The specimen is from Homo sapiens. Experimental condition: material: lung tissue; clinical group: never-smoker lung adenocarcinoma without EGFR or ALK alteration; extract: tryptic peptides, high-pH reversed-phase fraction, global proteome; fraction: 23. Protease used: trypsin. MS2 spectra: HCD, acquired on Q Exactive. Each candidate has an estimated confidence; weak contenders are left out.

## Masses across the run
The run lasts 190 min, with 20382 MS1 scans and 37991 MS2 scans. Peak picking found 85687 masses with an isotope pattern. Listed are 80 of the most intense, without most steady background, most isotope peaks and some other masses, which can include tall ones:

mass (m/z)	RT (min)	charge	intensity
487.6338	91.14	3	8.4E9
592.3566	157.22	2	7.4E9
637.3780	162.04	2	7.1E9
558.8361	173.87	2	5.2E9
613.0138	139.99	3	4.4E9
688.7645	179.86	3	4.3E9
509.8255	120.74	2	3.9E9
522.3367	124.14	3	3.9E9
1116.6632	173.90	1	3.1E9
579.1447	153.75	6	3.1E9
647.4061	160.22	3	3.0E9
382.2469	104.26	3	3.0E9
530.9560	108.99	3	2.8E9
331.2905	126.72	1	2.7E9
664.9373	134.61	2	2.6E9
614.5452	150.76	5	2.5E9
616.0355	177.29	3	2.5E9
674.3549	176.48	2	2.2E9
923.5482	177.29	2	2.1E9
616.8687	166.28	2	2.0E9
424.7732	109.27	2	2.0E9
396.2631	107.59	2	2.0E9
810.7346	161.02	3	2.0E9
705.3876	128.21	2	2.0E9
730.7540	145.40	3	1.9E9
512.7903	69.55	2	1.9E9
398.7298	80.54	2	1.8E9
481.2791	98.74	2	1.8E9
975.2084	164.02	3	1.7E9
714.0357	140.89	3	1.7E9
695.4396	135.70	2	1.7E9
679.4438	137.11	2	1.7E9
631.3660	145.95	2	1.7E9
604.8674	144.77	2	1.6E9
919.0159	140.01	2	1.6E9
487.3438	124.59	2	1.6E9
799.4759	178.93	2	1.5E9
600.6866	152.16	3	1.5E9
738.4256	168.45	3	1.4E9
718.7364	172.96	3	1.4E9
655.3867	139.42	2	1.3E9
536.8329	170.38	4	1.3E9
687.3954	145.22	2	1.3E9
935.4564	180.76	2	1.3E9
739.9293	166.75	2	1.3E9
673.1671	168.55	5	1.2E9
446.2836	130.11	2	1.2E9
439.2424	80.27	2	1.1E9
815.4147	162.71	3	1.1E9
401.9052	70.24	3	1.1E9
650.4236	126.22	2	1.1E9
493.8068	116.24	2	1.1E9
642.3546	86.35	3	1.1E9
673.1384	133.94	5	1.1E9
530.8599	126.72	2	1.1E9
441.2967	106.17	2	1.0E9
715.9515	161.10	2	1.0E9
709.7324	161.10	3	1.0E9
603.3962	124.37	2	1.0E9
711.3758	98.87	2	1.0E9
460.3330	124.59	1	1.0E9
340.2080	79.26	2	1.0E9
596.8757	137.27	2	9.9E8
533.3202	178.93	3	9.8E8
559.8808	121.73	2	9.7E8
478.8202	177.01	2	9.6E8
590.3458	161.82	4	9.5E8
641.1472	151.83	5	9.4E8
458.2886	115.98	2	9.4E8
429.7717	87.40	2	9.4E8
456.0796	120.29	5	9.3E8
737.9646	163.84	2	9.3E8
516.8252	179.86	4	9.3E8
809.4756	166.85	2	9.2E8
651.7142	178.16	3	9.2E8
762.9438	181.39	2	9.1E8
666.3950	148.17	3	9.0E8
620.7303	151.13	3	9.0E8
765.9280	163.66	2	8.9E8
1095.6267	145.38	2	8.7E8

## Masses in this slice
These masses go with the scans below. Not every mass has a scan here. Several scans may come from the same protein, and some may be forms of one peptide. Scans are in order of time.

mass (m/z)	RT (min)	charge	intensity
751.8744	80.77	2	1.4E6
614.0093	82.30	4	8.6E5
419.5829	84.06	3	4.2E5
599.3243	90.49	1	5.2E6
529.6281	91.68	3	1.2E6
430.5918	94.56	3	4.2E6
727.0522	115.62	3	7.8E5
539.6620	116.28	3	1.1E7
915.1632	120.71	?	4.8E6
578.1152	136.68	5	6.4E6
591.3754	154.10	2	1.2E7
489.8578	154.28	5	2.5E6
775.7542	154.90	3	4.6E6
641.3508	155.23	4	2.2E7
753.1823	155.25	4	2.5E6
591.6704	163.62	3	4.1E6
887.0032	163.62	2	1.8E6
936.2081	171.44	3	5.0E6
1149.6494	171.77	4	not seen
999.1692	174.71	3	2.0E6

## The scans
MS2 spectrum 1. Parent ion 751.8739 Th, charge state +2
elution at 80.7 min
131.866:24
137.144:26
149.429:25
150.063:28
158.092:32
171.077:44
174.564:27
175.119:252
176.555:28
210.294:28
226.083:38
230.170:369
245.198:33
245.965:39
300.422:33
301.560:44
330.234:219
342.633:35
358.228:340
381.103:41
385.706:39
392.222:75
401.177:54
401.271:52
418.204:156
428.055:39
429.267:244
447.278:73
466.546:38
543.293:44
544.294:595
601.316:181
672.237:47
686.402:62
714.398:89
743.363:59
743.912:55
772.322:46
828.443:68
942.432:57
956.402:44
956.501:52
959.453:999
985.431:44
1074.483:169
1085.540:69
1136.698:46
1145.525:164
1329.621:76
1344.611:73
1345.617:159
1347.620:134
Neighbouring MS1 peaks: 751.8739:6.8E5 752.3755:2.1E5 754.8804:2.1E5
Ion assignments:
y1	175.119
y3	418.204
y8	959.453
y9	1074.483
y10	1145.525
b1	358.228
b2	429.267
b3	544.294
b4	601.316
b5	714.398
b6	828.443
b7	956.501
b8	1085.540
y1-NH3	158.092
y3-NH3	401.177
y6-NH3	772.322
y8-NH3	942.432
a1	330.234
a2	401.271
a5	686.402
parent-NH3²⁺	743.363
cleaved tag	230.170
Top hit: [+229.1629]-QAN[+0.9840]GLNQENER 99%

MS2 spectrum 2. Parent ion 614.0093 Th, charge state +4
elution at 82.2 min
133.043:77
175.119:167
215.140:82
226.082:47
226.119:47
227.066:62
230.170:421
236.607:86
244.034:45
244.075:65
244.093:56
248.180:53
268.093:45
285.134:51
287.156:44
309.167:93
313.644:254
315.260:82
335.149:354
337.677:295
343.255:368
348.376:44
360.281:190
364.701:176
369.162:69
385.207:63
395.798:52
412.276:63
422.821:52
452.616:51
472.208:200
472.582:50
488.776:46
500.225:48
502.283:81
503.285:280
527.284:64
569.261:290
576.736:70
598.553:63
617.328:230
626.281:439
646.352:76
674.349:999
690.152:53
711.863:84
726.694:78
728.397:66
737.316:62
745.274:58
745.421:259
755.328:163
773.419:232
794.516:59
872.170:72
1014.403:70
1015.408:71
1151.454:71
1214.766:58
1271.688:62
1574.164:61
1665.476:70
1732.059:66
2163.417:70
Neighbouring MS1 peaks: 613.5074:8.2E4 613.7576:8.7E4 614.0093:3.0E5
Ion assignments:
y1	175.119
y2	335.149
y3	472.208
y3²⁺	236.607
y4	569.261
y4²⁺	285.134
y5	626.281
y5²⁺	313.644
y6	755.328
y9	1014.403
b1	343.255
b2	503.285
b3	617.328
b4	674.349
b5	773.419
y6-H2O	737.316
y6-H2O²⁺	369.162
a1	315.260
a4	646.352
a5	745.421
internal QD	244.093
imm C(cam)	133.043
cleaved tag	230.170
y9+i	1015.408
Top hit: [+229.1629]-LC[+57.0215]NGVQDC[+57.0215]M[+15.9949]DGSDEGPHC[+57.0215]R via the M+1 peak 90%

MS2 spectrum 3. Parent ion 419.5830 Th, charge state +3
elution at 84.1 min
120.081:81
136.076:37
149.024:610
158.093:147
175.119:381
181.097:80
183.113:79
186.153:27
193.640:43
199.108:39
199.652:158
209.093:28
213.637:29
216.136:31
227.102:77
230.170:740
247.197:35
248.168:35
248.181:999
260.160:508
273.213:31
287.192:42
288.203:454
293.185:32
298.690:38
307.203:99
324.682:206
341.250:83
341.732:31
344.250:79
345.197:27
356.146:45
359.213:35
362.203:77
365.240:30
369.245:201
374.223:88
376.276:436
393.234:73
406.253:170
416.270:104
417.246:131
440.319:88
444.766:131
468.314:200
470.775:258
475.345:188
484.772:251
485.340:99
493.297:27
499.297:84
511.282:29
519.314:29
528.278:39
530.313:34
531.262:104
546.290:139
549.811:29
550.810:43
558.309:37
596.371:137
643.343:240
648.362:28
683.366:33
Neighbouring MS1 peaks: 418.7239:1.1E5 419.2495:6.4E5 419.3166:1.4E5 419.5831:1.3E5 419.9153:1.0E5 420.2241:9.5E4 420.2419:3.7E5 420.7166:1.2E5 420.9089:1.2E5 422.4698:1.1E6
Ion assignments:
y1	175.119
y2	288.203
y3	417.246
y4	546.290
y5	643.343
b1²⁺	193.640
b2	485.340
b3²⁺	307.203
b6²⁺	484.772
y1-NH3	158.093
y4-H2O	528.278
b2-NH3	468.314
b3-NH3	596.371
b3-NH3²⁺	298.690
internal PEE	356.146
cleaved tag	230.170
Top hit: [+229.1629]-RVQPEELR via the M+1 peak 99%

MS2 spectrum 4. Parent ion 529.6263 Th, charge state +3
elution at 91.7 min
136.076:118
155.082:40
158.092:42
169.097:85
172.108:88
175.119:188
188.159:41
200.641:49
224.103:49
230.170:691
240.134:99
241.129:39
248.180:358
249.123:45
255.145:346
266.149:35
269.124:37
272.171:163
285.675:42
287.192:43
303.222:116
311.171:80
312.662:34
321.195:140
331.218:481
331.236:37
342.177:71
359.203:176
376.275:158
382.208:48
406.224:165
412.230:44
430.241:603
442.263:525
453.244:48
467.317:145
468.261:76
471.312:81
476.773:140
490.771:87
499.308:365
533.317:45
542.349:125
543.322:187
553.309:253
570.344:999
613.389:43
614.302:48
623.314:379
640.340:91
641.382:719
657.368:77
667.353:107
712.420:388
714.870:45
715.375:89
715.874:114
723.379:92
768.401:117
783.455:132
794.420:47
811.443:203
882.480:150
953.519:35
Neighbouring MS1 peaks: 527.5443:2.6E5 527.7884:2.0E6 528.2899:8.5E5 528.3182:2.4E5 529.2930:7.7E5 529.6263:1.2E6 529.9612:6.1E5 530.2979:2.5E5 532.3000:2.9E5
Ion assignments:
y1	175.119
y2	272.171
y3	359.203
y4	430.241
y5	543.322
y6	657.368
b1	331.218
b3	499.308
b4	570.344
b5	641.382
b6	712.420
b7	783.455
y1-NH3	158.092
y2-NH3	255.145
y3-NH3	342.177
y4-H2O	412.230
y6-NH3	640.340
y8-CH4SO	811.443
y9-CH4SO	882.480
y10-CH4SO	953.519
a1	303.222
a3	471.312
a4	542.349
a5	613.389
internal PA	169.097
internal PAA	240.134
internal PAAA	311.171
internal PAAAA	382.208
internal PAAAAA	453.244
cleaved tag	230.170
Top hit: [+229.1629]-TPAAAAAM[+15.9949]NLASPR 90%

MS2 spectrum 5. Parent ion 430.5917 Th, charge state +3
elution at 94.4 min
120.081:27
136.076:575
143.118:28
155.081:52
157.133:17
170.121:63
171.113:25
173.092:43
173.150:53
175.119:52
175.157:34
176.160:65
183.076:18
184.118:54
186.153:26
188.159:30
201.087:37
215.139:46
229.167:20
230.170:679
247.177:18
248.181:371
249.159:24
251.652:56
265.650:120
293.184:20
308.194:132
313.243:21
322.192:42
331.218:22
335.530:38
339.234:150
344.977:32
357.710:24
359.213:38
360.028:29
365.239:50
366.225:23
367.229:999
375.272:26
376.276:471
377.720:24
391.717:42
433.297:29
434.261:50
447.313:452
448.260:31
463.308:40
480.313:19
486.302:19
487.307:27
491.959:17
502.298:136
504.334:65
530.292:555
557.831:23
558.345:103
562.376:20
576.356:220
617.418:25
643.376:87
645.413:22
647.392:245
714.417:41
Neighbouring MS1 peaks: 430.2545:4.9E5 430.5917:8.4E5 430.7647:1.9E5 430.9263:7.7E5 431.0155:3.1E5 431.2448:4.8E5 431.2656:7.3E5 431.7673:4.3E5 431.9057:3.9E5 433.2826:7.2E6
Ion assignments:
y1	376.276
y2	447.313
y3	576.356
y4	647.392
b1	367.229
b1²⁺	184.118
b2	530.292
b2²⁺	265.650
b3	643.376
b3²⁺	322.192
b4	714.417
b4²⁺	357.710
y3-H2O	558.345
a1	339.234
a2	502.298
internal AE-CO	173.092
internal AE-H2O	183.076
internal AE	201.087
imm Y	136.076
cleaved tag	230.170
Top hit: [+229.1629]-HYLAEAK[+229.1629] 99%

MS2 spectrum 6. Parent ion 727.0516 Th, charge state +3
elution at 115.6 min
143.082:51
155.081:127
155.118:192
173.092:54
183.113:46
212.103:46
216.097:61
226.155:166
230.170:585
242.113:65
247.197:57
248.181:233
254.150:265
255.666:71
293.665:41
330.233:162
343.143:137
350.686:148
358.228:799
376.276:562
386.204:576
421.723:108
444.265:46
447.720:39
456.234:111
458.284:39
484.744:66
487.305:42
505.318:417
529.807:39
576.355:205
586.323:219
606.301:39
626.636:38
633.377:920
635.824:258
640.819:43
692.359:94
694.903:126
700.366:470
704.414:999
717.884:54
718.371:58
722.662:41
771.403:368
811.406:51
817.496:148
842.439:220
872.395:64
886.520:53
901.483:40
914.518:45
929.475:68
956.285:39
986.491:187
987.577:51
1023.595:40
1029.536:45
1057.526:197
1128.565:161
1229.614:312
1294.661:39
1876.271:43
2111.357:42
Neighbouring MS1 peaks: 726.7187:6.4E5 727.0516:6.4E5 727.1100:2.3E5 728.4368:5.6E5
Ion assignments:
y1	376.276
y2	505.318
y3	576.355
y4	633.377
y5	704.414
y6	817.496
b1	358.228
b3	586.323
b4	700.366
b5	771.403
b6	842.439
b7	929.475
b8	986.491
b9	1057.526
b10	1128.565
y2-H2O	487.305
y7-H2O	886.520
a1	330.233
a9	1029.536
internal AA	143.082
internal ASG	216.097
internal PMN	343.143
cleaved tag	230.170
Top hit: [+229.1629]-QPMNAASGAAM[+15.9949]SLAGAEK[+229.1629] 90%

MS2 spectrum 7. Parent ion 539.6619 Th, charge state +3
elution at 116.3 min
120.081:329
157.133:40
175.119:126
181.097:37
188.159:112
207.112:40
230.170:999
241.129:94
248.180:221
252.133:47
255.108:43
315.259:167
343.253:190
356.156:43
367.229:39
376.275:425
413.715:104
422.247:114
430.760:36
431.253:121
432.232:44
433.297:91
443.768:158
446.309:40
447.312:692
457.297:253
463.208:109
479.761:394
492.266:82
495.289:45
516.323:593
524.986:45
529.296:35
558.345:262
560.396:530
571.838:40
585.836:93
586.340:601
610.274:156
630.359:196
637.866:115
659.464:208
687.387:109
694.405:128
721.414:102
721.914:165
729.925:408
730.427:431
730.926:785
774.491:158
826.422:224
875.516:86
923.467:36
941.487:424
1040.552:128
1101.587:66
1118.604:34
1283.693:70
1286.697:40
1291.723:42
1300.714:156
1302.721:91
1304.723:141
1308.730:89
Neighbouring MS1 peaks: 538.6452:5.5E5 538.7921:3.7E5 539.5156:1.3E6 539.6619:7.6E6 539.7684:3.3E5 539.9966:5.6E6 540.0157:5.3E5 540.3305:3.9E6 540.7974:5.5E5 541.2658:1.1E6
Ion assignments:
y1	376.275
y2	447.312
y3	560.396
y4	659.464
y5	774.491
y7²⁺	516.323
y9²⁺	637.866
b1	343.253
b2	457.297
b3	586.340
b4	687.387
b5²⁺	422.247
b6²⁺	479.761
b7²⁺	529.296
b8²⁺	585.836
y8-H2O²⁺	571.838
b6-NH3	941.487
b7-NH3	1040.552
a1	315.259
a3	558.345
cleaved tag	230.170
Top hit: [+229.1629]-INETRDVLAK[+229.1629] 99%

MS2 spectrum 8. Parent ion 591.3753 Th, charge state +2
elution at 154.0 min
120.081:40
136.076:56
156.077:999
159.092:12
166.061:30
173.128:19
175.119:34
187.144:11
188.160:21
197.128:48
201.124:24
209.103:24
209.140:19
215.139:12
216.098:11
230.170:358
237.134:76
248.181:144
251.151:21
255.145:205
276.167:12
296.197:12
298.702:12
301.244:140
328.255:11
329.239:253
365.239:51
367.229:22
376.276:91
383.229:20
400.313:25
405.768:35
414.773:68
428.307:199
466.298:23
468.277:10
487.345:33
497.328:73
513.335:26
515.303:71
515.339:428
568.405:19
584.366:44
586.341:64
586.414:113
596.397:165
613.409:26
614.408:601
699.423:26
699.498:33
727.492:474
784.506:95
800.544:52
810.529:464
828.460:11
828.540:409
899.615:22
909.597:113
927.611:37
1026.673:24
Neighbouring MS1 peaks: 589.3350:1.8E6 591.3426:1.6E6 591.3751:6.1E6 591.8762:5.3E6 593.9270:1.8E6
Ion assignments:
y1	156.077
y2	255.145
b1	329.239
b2	428.307
b3	515.339
b4	614.408
b5	727.492
b6	828.540
b7	927.611
b8	1026.673
y2-H2O	237.134
b3-H2O	497.328
b4-H2O	596.397
b6-H2O	810.529
b7-H2O	909.597
a1	301.244
a2	400.313
a3	487.345
a4	586.414
a5	699.498
a6	800.544
a7	899.615
internal TV-CO	173.128
internal LT-CO	187.144
internal LT-H2O	197.128
internal TV	201.124
internal LT	215.139
cleaved tag	230.170
Top hit: [+229.1629]-VVSVLTVVH 99%

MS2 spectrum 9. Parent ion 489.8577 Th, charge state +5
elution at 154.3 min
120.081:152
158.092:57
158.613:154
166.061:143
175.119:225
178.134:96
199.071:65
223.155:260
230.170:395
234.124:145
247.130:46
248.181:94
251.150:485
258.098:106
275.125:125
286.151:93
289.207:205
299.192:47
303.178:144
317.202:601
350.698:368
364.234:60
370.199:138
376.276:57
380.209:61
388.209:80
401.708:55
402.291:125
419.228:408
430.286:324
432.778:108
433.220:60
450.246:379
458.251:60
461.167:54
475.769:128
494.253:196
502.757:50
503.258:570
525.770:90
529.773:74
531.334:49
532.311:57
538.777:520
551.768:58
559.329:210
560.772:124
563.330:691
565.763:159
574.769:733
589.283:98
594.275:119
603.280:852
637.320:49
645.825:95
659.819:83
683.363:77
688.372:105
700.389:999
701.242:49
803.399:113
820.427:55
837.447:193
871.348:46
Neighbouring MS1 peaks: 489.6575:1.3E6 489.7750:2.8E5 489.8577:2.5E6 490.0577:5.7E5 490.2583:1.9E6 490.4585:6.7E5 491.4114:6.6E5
Ion assignments:
y1	175.119
y2	303.178
y3	450.246
y4	563.330
y5	700.389
y5²⁺	350.698
y6	837.447
y6²⁺	419.228
y7²⁺	475.769
y8²⁺	532.311
b1	317.202
b2	430.286
b3	559.329
b4	688.372
b5	803.399
y1-NH3	158.092
y2-NH3	286.151
y3-NH3	433.220
y5-NH3	683.363
y6-NH3	820.427
a1	289.207
a2	402.291
a3	531.334
internal LH-CO	223.155
internal HH-CO	247.130
internal LH	251.150
internal HH	275.125
internal ILH	364.234
internal LHH	388.209
imm F	120.081
cleaved tag	230.170
Top hit: [+229.1629]-SLEEDM[+15.9949]FDGLILHHLFQR 90%

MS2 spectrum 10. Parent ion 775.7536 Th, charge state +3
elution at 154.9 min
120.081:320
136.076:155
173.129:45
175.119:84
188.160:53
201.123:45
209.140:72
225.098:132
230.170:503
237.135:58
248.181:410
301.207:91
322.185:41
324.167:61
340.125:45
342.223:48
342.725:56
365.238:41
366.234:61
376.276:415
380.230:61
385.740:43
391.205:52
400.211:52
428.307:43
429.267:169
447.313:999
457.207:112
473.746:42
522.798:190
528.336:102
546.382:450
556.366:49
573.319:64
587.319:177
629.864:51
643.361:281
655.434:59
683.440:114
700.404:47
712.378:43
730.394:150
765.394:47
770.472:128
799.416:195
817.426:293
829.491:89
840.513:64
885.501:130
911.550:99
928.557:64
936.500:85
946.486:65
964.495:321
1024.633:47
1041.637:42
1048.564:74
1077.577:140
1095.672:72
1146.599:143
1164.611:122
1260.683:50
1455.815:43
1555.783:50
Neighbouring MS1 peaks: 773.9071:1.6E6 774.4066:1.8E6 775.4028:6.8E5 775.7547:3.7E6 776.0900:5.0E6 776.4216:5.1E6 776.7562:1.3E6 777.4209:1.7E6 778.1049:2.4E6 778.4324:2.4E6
Ion assignments:
y1	376.276
y2	447.313
y3	546.382
y4	683.440
y4²⁺	342.223
y5	770.472
y5²⁺	385.740
y6	885.501
y7	1048.564
b1	301.207
b2	429.267
b3	528.336
b4	643.361
b5	730.394
b6	817.426
b7	964.495
b8	1077.577
b9	1164.611
b12	1555.783
b5-H2O	712.378
b6-H2O	799.416
b7-H2O	946.486
b9-H2O	1146.599
a7	936.500
internal LS-CO	173.129
internal LS	201.123
internal HV-CO	209.140
internal SH	225.098
internal HV	237.135
internal SHV	324.167
internal DSH	340.125
imm F	120.081
imm Y	136.076
cleaved tag	230.170
Top hit: [+229.1629]-AQVDSSFLSLYDSHVAK[+229.1629] 99%

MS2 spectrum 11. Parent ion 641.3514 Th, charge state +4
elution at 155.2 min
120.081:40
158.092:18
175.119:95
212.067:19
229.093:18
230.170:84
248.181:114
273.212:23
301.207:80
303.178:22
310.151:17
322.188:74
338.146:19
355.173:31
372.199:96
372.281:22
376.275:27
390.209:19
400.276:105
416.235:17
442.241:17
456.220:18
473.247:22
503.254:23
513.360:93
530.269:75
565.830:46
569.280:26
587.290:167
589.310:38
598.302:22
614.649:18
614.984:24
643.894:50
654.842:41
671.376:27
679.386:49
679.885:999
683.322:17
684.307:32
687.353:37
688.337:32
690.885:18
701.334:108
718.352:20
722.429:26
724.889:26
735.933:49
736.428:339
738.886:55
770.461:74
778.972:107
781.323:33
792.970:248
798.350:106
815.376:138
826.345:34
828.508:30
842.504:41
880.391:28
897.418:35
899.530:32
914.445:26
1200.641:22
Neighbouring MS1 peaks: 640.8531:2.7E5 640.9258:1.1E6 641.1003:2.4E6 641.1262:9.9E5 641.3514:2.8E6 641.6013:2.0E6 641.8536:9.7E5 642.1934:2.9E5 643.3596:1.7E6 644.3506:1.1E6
Ion assignments:
y1	175.119
y2	303.178
y3	390.209
b1	301.207
b2	400.276
b3	513.360
b5	770.461
b8²⁺	565.830
b10²⁺	679.885
b11²⁺	736.428
b12²⁺	792.970
b13²⁺	842.504
b14²⁺	899.530
y1-NH3	158.092
y3-H2O	372.199
y4-CH4SO	473.247
y5-CH4SO	530.269
y6-CH4SO	587.290
y7-CH4SO	701.334
y8-CH4SO	815.376
y9-CH4SO	914.445
b10-NH3²⁺	671.376
a1	273.212
a2	372.281
internal NN	229.093
internal GRID	442.241
imm F	120.081
cleaved tag	230.170
Top hit: [+229.1629]-AVLQEFGRIDILVNNGGM[+15.9949]SQR 90%

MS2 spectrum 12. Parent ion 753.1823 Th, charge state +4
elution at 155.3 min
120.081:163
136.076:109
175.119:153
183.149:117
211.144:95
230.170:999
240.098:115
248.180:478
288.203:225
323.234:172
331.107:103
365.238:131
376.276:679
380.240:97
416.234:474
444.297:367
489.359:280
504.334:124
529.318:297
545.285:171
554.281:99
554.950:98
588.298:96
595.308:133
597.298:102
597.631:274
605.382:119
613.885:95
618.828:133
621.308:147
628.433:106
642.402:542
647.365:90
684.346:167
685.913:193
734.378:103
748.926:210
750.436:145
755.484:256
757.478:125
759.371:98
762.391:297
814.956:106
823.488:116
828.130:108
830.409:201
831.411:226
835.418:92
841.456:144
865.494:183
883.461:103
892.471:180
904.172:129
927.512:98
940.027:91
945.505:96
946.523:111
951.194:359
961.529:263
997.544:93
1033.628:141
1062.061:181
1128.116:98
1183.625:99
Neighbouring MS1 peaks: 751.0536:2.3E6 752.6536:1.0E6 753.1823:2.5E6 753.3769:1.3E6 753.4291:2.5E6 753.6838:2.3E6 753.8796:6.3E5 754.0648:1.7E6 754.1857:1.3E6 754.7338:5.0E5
Ion assignments:
y1	376.276
y2	489.359
y3²⁺	323.234
y5²⁺	444.297
y8²⁺	613.885
y10²⁺	685.913
y11²⁺	750.436
y12²⁺	814.956
y18²⁺	1128.116
y21³⁺	865.494
b2	416.234
b3	529.318
b4	642.402
b5	755.484
b15²⁺	892.471
b17²⁺	997.544
b18²⁺	1062.061
y3-NH3	628.433
y4-NH3	757.478
y15-NH3²⁺	961.529
b15-H2O²⁺	883.461
parent-NH3⁴⁺	748.926
internal PL-CO	183.149
internal PL	211.144
cleaved tag	230.170
Top hit: [+229.1629]-ADLLLSTQPGREEGSPLELERLK[+229.1629] 99%

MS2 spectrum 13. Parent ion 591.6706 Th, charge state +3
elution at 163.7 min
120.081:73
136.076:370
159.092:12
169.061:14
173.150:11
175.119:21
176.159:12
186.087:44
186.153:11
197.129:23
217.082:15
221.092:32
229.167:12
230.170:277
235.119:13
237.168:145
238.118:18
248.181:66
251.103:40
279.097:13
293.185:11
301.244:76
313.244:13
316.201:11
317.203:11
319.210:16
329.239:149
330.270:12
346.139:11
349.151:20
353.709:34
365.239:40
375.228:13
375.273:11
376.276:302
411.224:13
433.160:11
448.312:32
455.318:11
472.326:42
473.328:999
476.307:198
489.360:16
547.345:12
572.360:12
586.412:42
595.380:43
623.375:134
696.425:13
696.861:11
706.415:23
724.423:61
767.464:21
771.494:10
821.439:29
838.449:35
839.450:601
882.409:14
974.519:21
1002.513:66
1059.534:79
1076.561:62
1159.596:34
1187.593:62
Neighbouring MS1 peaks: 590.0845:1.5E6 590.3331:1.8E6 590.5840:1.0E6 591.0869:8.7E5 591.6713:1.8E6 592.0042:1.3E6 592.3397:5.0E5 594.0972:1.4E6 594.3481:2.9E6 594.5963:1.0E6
Ion assignments:
y1	376.276
y2	473.328
y2²⁺	237.168
y3	586.412
y5	771.494
b1	329.239
b2	476.307
b3	623.375
b4	724.423
b5	839.450
b6	1002.513
b7	1059.534
b8	1187.593
y2-H2O	455.318
b4-H2O	706.415
b5-H2O	821.439
a1	301.244
a2	448.312
a3	595.380
a4	696.425
a6	974.519
a8	1159.596
internal GQ	186.087
internal TD	217.082
internal YG	221.092
internal DY-CO	251.103
internal DY	279.097
internal YGQ	349.151
imm F	120.081
imm Y	136.076
cleaved tag	230.170
Top hit: [+229.1629]-VFFTDYGQIPK[+229.1629] 99%

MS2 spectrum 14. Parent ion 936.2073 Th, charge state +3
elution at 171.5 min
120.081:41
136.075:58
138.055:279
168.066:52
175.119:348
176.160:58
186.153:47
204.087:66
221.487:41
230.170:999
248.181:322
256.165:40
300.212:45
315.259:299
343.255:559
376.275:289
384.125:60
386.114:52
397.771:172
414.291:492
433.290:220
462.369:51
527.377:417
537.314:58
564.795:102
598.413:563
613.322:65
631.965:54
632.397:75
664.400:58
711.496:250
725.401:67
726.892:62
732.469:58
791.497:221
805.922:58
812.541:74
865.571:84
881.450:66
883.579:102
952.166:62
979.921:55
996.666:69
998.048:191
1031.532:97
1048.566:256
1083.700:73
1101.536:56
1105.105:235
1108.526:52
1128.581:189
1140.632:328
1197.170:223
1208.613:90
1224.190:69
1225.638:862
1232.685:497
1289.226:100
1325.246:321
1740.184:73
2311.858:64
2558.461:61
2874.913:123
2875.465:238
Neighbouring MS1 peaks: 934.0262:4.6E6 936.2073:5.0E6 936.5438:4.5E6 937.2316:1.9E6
Ion assignments:
y1	175.119
y11	1031.532
y12	1128.581
y12²⁺	564.795
y13	1225.638
y13²⁺	613.322
y15²⁺	726.892
y17²⁺	805.922
y21²⁺	998.048
y22²⁺	1048.566
y23²⁺	1105.105
y24²⁺	1140.632
y25²⁺	1197.170
y26²⁺	1232.685
b1	343.255
b2	414.291
b3	527.377
b4	598.413
b5	711.496
b6	812.541
b7	883.579
b8	996.666
b9	1083.700
b14²⁺	791.497
y13-NH3	1208.613
b7-H2O	865.571
a1	315.259
internal ALA	256.165
cleaved tag	230.170
Top hit: [+229.1629]-IALALTAISLGTARPPPSMSAAGLAAR 99%

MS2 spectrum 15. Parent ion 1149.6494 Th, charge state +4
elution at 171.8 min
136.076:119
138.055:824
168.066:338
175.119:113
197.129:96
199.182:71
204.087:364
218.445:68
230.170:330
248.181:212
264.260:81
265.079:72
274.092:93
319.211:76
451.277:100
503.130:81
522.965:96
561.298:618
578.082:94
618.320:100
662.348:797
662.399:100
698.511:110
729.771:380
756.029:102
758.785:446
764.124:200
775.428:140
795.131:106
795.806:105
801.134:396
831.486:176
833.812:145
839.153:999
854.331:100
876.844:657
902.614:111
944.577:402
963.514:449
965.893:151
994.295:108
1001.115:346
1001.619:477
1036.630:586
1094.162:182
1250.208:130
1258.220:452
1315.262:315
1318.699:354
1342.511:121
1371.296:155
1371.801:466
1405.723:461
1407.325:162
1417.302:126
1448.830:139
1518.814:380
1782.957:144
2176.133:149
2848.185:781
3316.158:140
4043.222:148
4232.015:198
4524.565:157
Ion assignments:
y1	175.119
y5	561.298
y6	662.348
y7	775.428
y9	963.514
y13	1318.699
y14	1405.723
y15	1518.814
y17	1782.957
b4²⁺	451.277
b11²⁺	831.486
b13²⁺	944.577
b14²⁺	1001.115
b15²⁺	1036.630
b16²⁺	1094.162
b16³⁺	729.771
b17³⁺	758.785
b20²⁺	1315.262
b21²⁺	1371.801
b22²⁺	1407.325
y21-H2O	2176.133
b9-NH3	1448.830
b19-NH3²⁺	1250.208
internal PV	197.129
imm Y	136.076
cleaved tag	230.170
b14²⁺+i	1001.619
Top hit: [+229.1629]-AK[+229.1629]NEPVDRPPVLLIAN[+0.9840]SQNILATYLSGAQVSTITPTSTR 45%; else [+229.1629]-AK[+229.1629]NEPVDRPPVLLIANSQNILATYLSGAQVSTITPTSTR via the M+1 peak 35%; else [+229.1629]-AK[+229.1629]NEPVDRPPVLLIANSQN[+0.9840]ILATYLSGAQVSTITPTSTR 5%
The extra dalton could be deamidation or an isotope peak.

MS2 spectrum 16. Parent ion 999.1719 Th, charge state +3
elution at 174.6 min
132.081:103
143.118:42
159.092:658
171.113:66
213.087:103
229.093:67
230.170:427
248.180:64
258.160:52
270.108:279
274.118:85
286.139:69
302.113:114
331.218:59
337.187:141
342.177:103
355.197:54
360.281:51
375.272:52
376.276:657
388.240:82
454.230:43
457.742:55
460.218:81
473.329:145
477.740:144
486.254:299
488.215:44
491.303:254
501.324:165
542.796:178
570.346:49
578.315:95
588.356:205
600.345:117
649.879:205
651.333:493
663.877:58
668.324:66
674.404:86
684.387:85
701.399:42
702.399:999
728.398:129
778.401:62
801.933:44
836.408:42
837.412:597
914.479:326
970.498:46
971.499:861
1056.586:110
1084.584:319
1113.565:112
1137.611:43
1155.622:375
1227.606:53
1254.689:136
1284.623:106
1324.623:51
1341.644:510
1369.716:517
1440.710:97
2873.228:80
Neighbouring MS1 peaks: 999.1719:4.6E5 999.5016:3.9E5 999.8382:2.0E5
Ion assignments:
y1	376.276
y2	491.303
y3	651.333
y4	837.412
y6	1113.565
y7	1227.606
y8	1284.623
y9	1341.644
y10	1440.710
b1	331.218
b2	388.240
b3	501.324
b4	588.356
b5	702.399
b7	914.479
b8	971.499
b9	1084.584
b10	1155.622
b11	1254.689
b12	1369.716
y9-NH3	1324.623
b4-H2O	570.346
b5-H2O	684.387
b10-H2O	1137.611
a3	473.329
a5	674.404
a9	1056.586
internal GL-CO	143.118
internal GL	171.113
internal PD	213.087
internal GGN	229.093
internal PDG	270.108
internal DW-CO	274.118
internal DGL	286.139
internal DW	302.113
internal GGNL	342.177
internal PDGLA	454.230
imm W	159.092
cleaved tag	230.170
Top hit: [+229.1629]-TGLSNPDGLAVDWVGGNLYWC[+57.0215]DK[+229.1629] 99%

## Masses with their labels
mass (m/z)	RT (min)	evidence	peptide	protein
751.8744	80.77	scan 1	[+229.1629]-QAN[+0.9840]GLNQENER	LAMA3
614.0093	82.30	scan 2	[+229.1629]-LC[+57.0215]NGVQDC[+57.0215]M[+15.9949]DGSDEGPHC[+57.0215]R via the M+1 peak	LRP1
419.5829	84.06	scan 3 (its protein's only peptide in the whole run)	[+229.1629]-RVQPEELR via the M+1 peak	CHKB (rests on one peptide)
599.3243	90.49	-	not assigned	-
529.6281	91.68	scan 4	[+229.1629]-TPAAAAAM[+15.9949]NLASPR	SRRM2
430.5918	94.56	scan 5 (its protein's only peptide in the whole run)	[+229.1629]-HYLAEAK[+229.1629]	CHKB (rests on one peptide)
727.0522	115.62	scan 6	[+229.1629]-QPMNAASGAAM[+15.9949]SLAGAEK[+229.1629]	SLC3A2
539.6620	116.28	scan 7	[+229.1629]-INETRDVLAK[+229.1629]	F13A1
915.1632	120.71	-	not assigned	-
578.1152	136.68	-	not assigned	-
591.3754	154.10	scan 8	[+229.1629]-VVSVLTVVH	IGHG2
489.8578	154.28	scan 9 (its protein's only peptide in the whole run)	[+229.1629]-SLEEDM[+15.9949]FDGLILHHLFQR	PARVG (rests on one peptide)
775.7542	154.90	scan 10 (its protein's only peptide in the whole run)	[+229.1629]-AQVDSSFLSLYDSHVAK[+229.1629]	ARMC10 (rests on one peptide)
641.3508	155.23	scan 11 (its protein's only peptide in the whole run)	[+229.1629]-AVLQEFGRIDILVNNGGM[+15.9949]SQR	DHRS7 (rests on one peptide)
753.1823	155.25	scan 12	[+229.1629]-ADLLLSTQPGREEGSPLELERLK[+229.1629]	SLC3A2
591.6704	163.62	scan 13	[+229.1629]-VFFTDYGQIPK[+229.1629]	LRP1
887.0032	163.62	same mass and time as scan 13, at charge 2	[+229.1629]-VFFTDYGQIPK[+229.1629]	LRP1
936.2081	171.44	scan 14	[+229.1629]-IALALTAISLGTARPPPSMSAAGLAAR	SRRM2
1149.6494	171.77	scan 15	[+229.1629]-AK[+229.1629]NEPVDRPPVLLIAN[+0.9840]SQNILATYLSGAQVSTITPTSTR (uncertain)	LRP1
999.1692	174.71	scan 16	[+229.1629]-TGLSNPDGLAVDWVGGNLYWC[+57.0215]DK[+229.1629]	LRP1

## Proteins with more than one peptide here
- Scans 2, 13, 15 and 16: 4 peptides of Prolow-density lipoprotein receptor-related protein 1 (LRP1, Q07954). These scans cover residues 91-109, 190-228, 337-347 and 3099-3121 of its 4544 residues.
- Scans 3 and 5: 2 peptides of Choline/ethanolamine kinase (CHKB, Q9Y259). These scans cover residues 63-70 and 315-321 of its 395 residues.
- Scans 4 and 14: 2 peptides of Serine/arginine repetitive matrix protein 2 (SRRM2, Q9UQ35). These scans cover residues 2181-2207 and 2261-2274 of its 2752 residues.
- Scans 6 and 12: 2 peptides of Amino acid transporter heavy chain SLC3A2 (SLC3A2, P08195). These scans cover residues 123-140 and 593-615 of its 630 residues.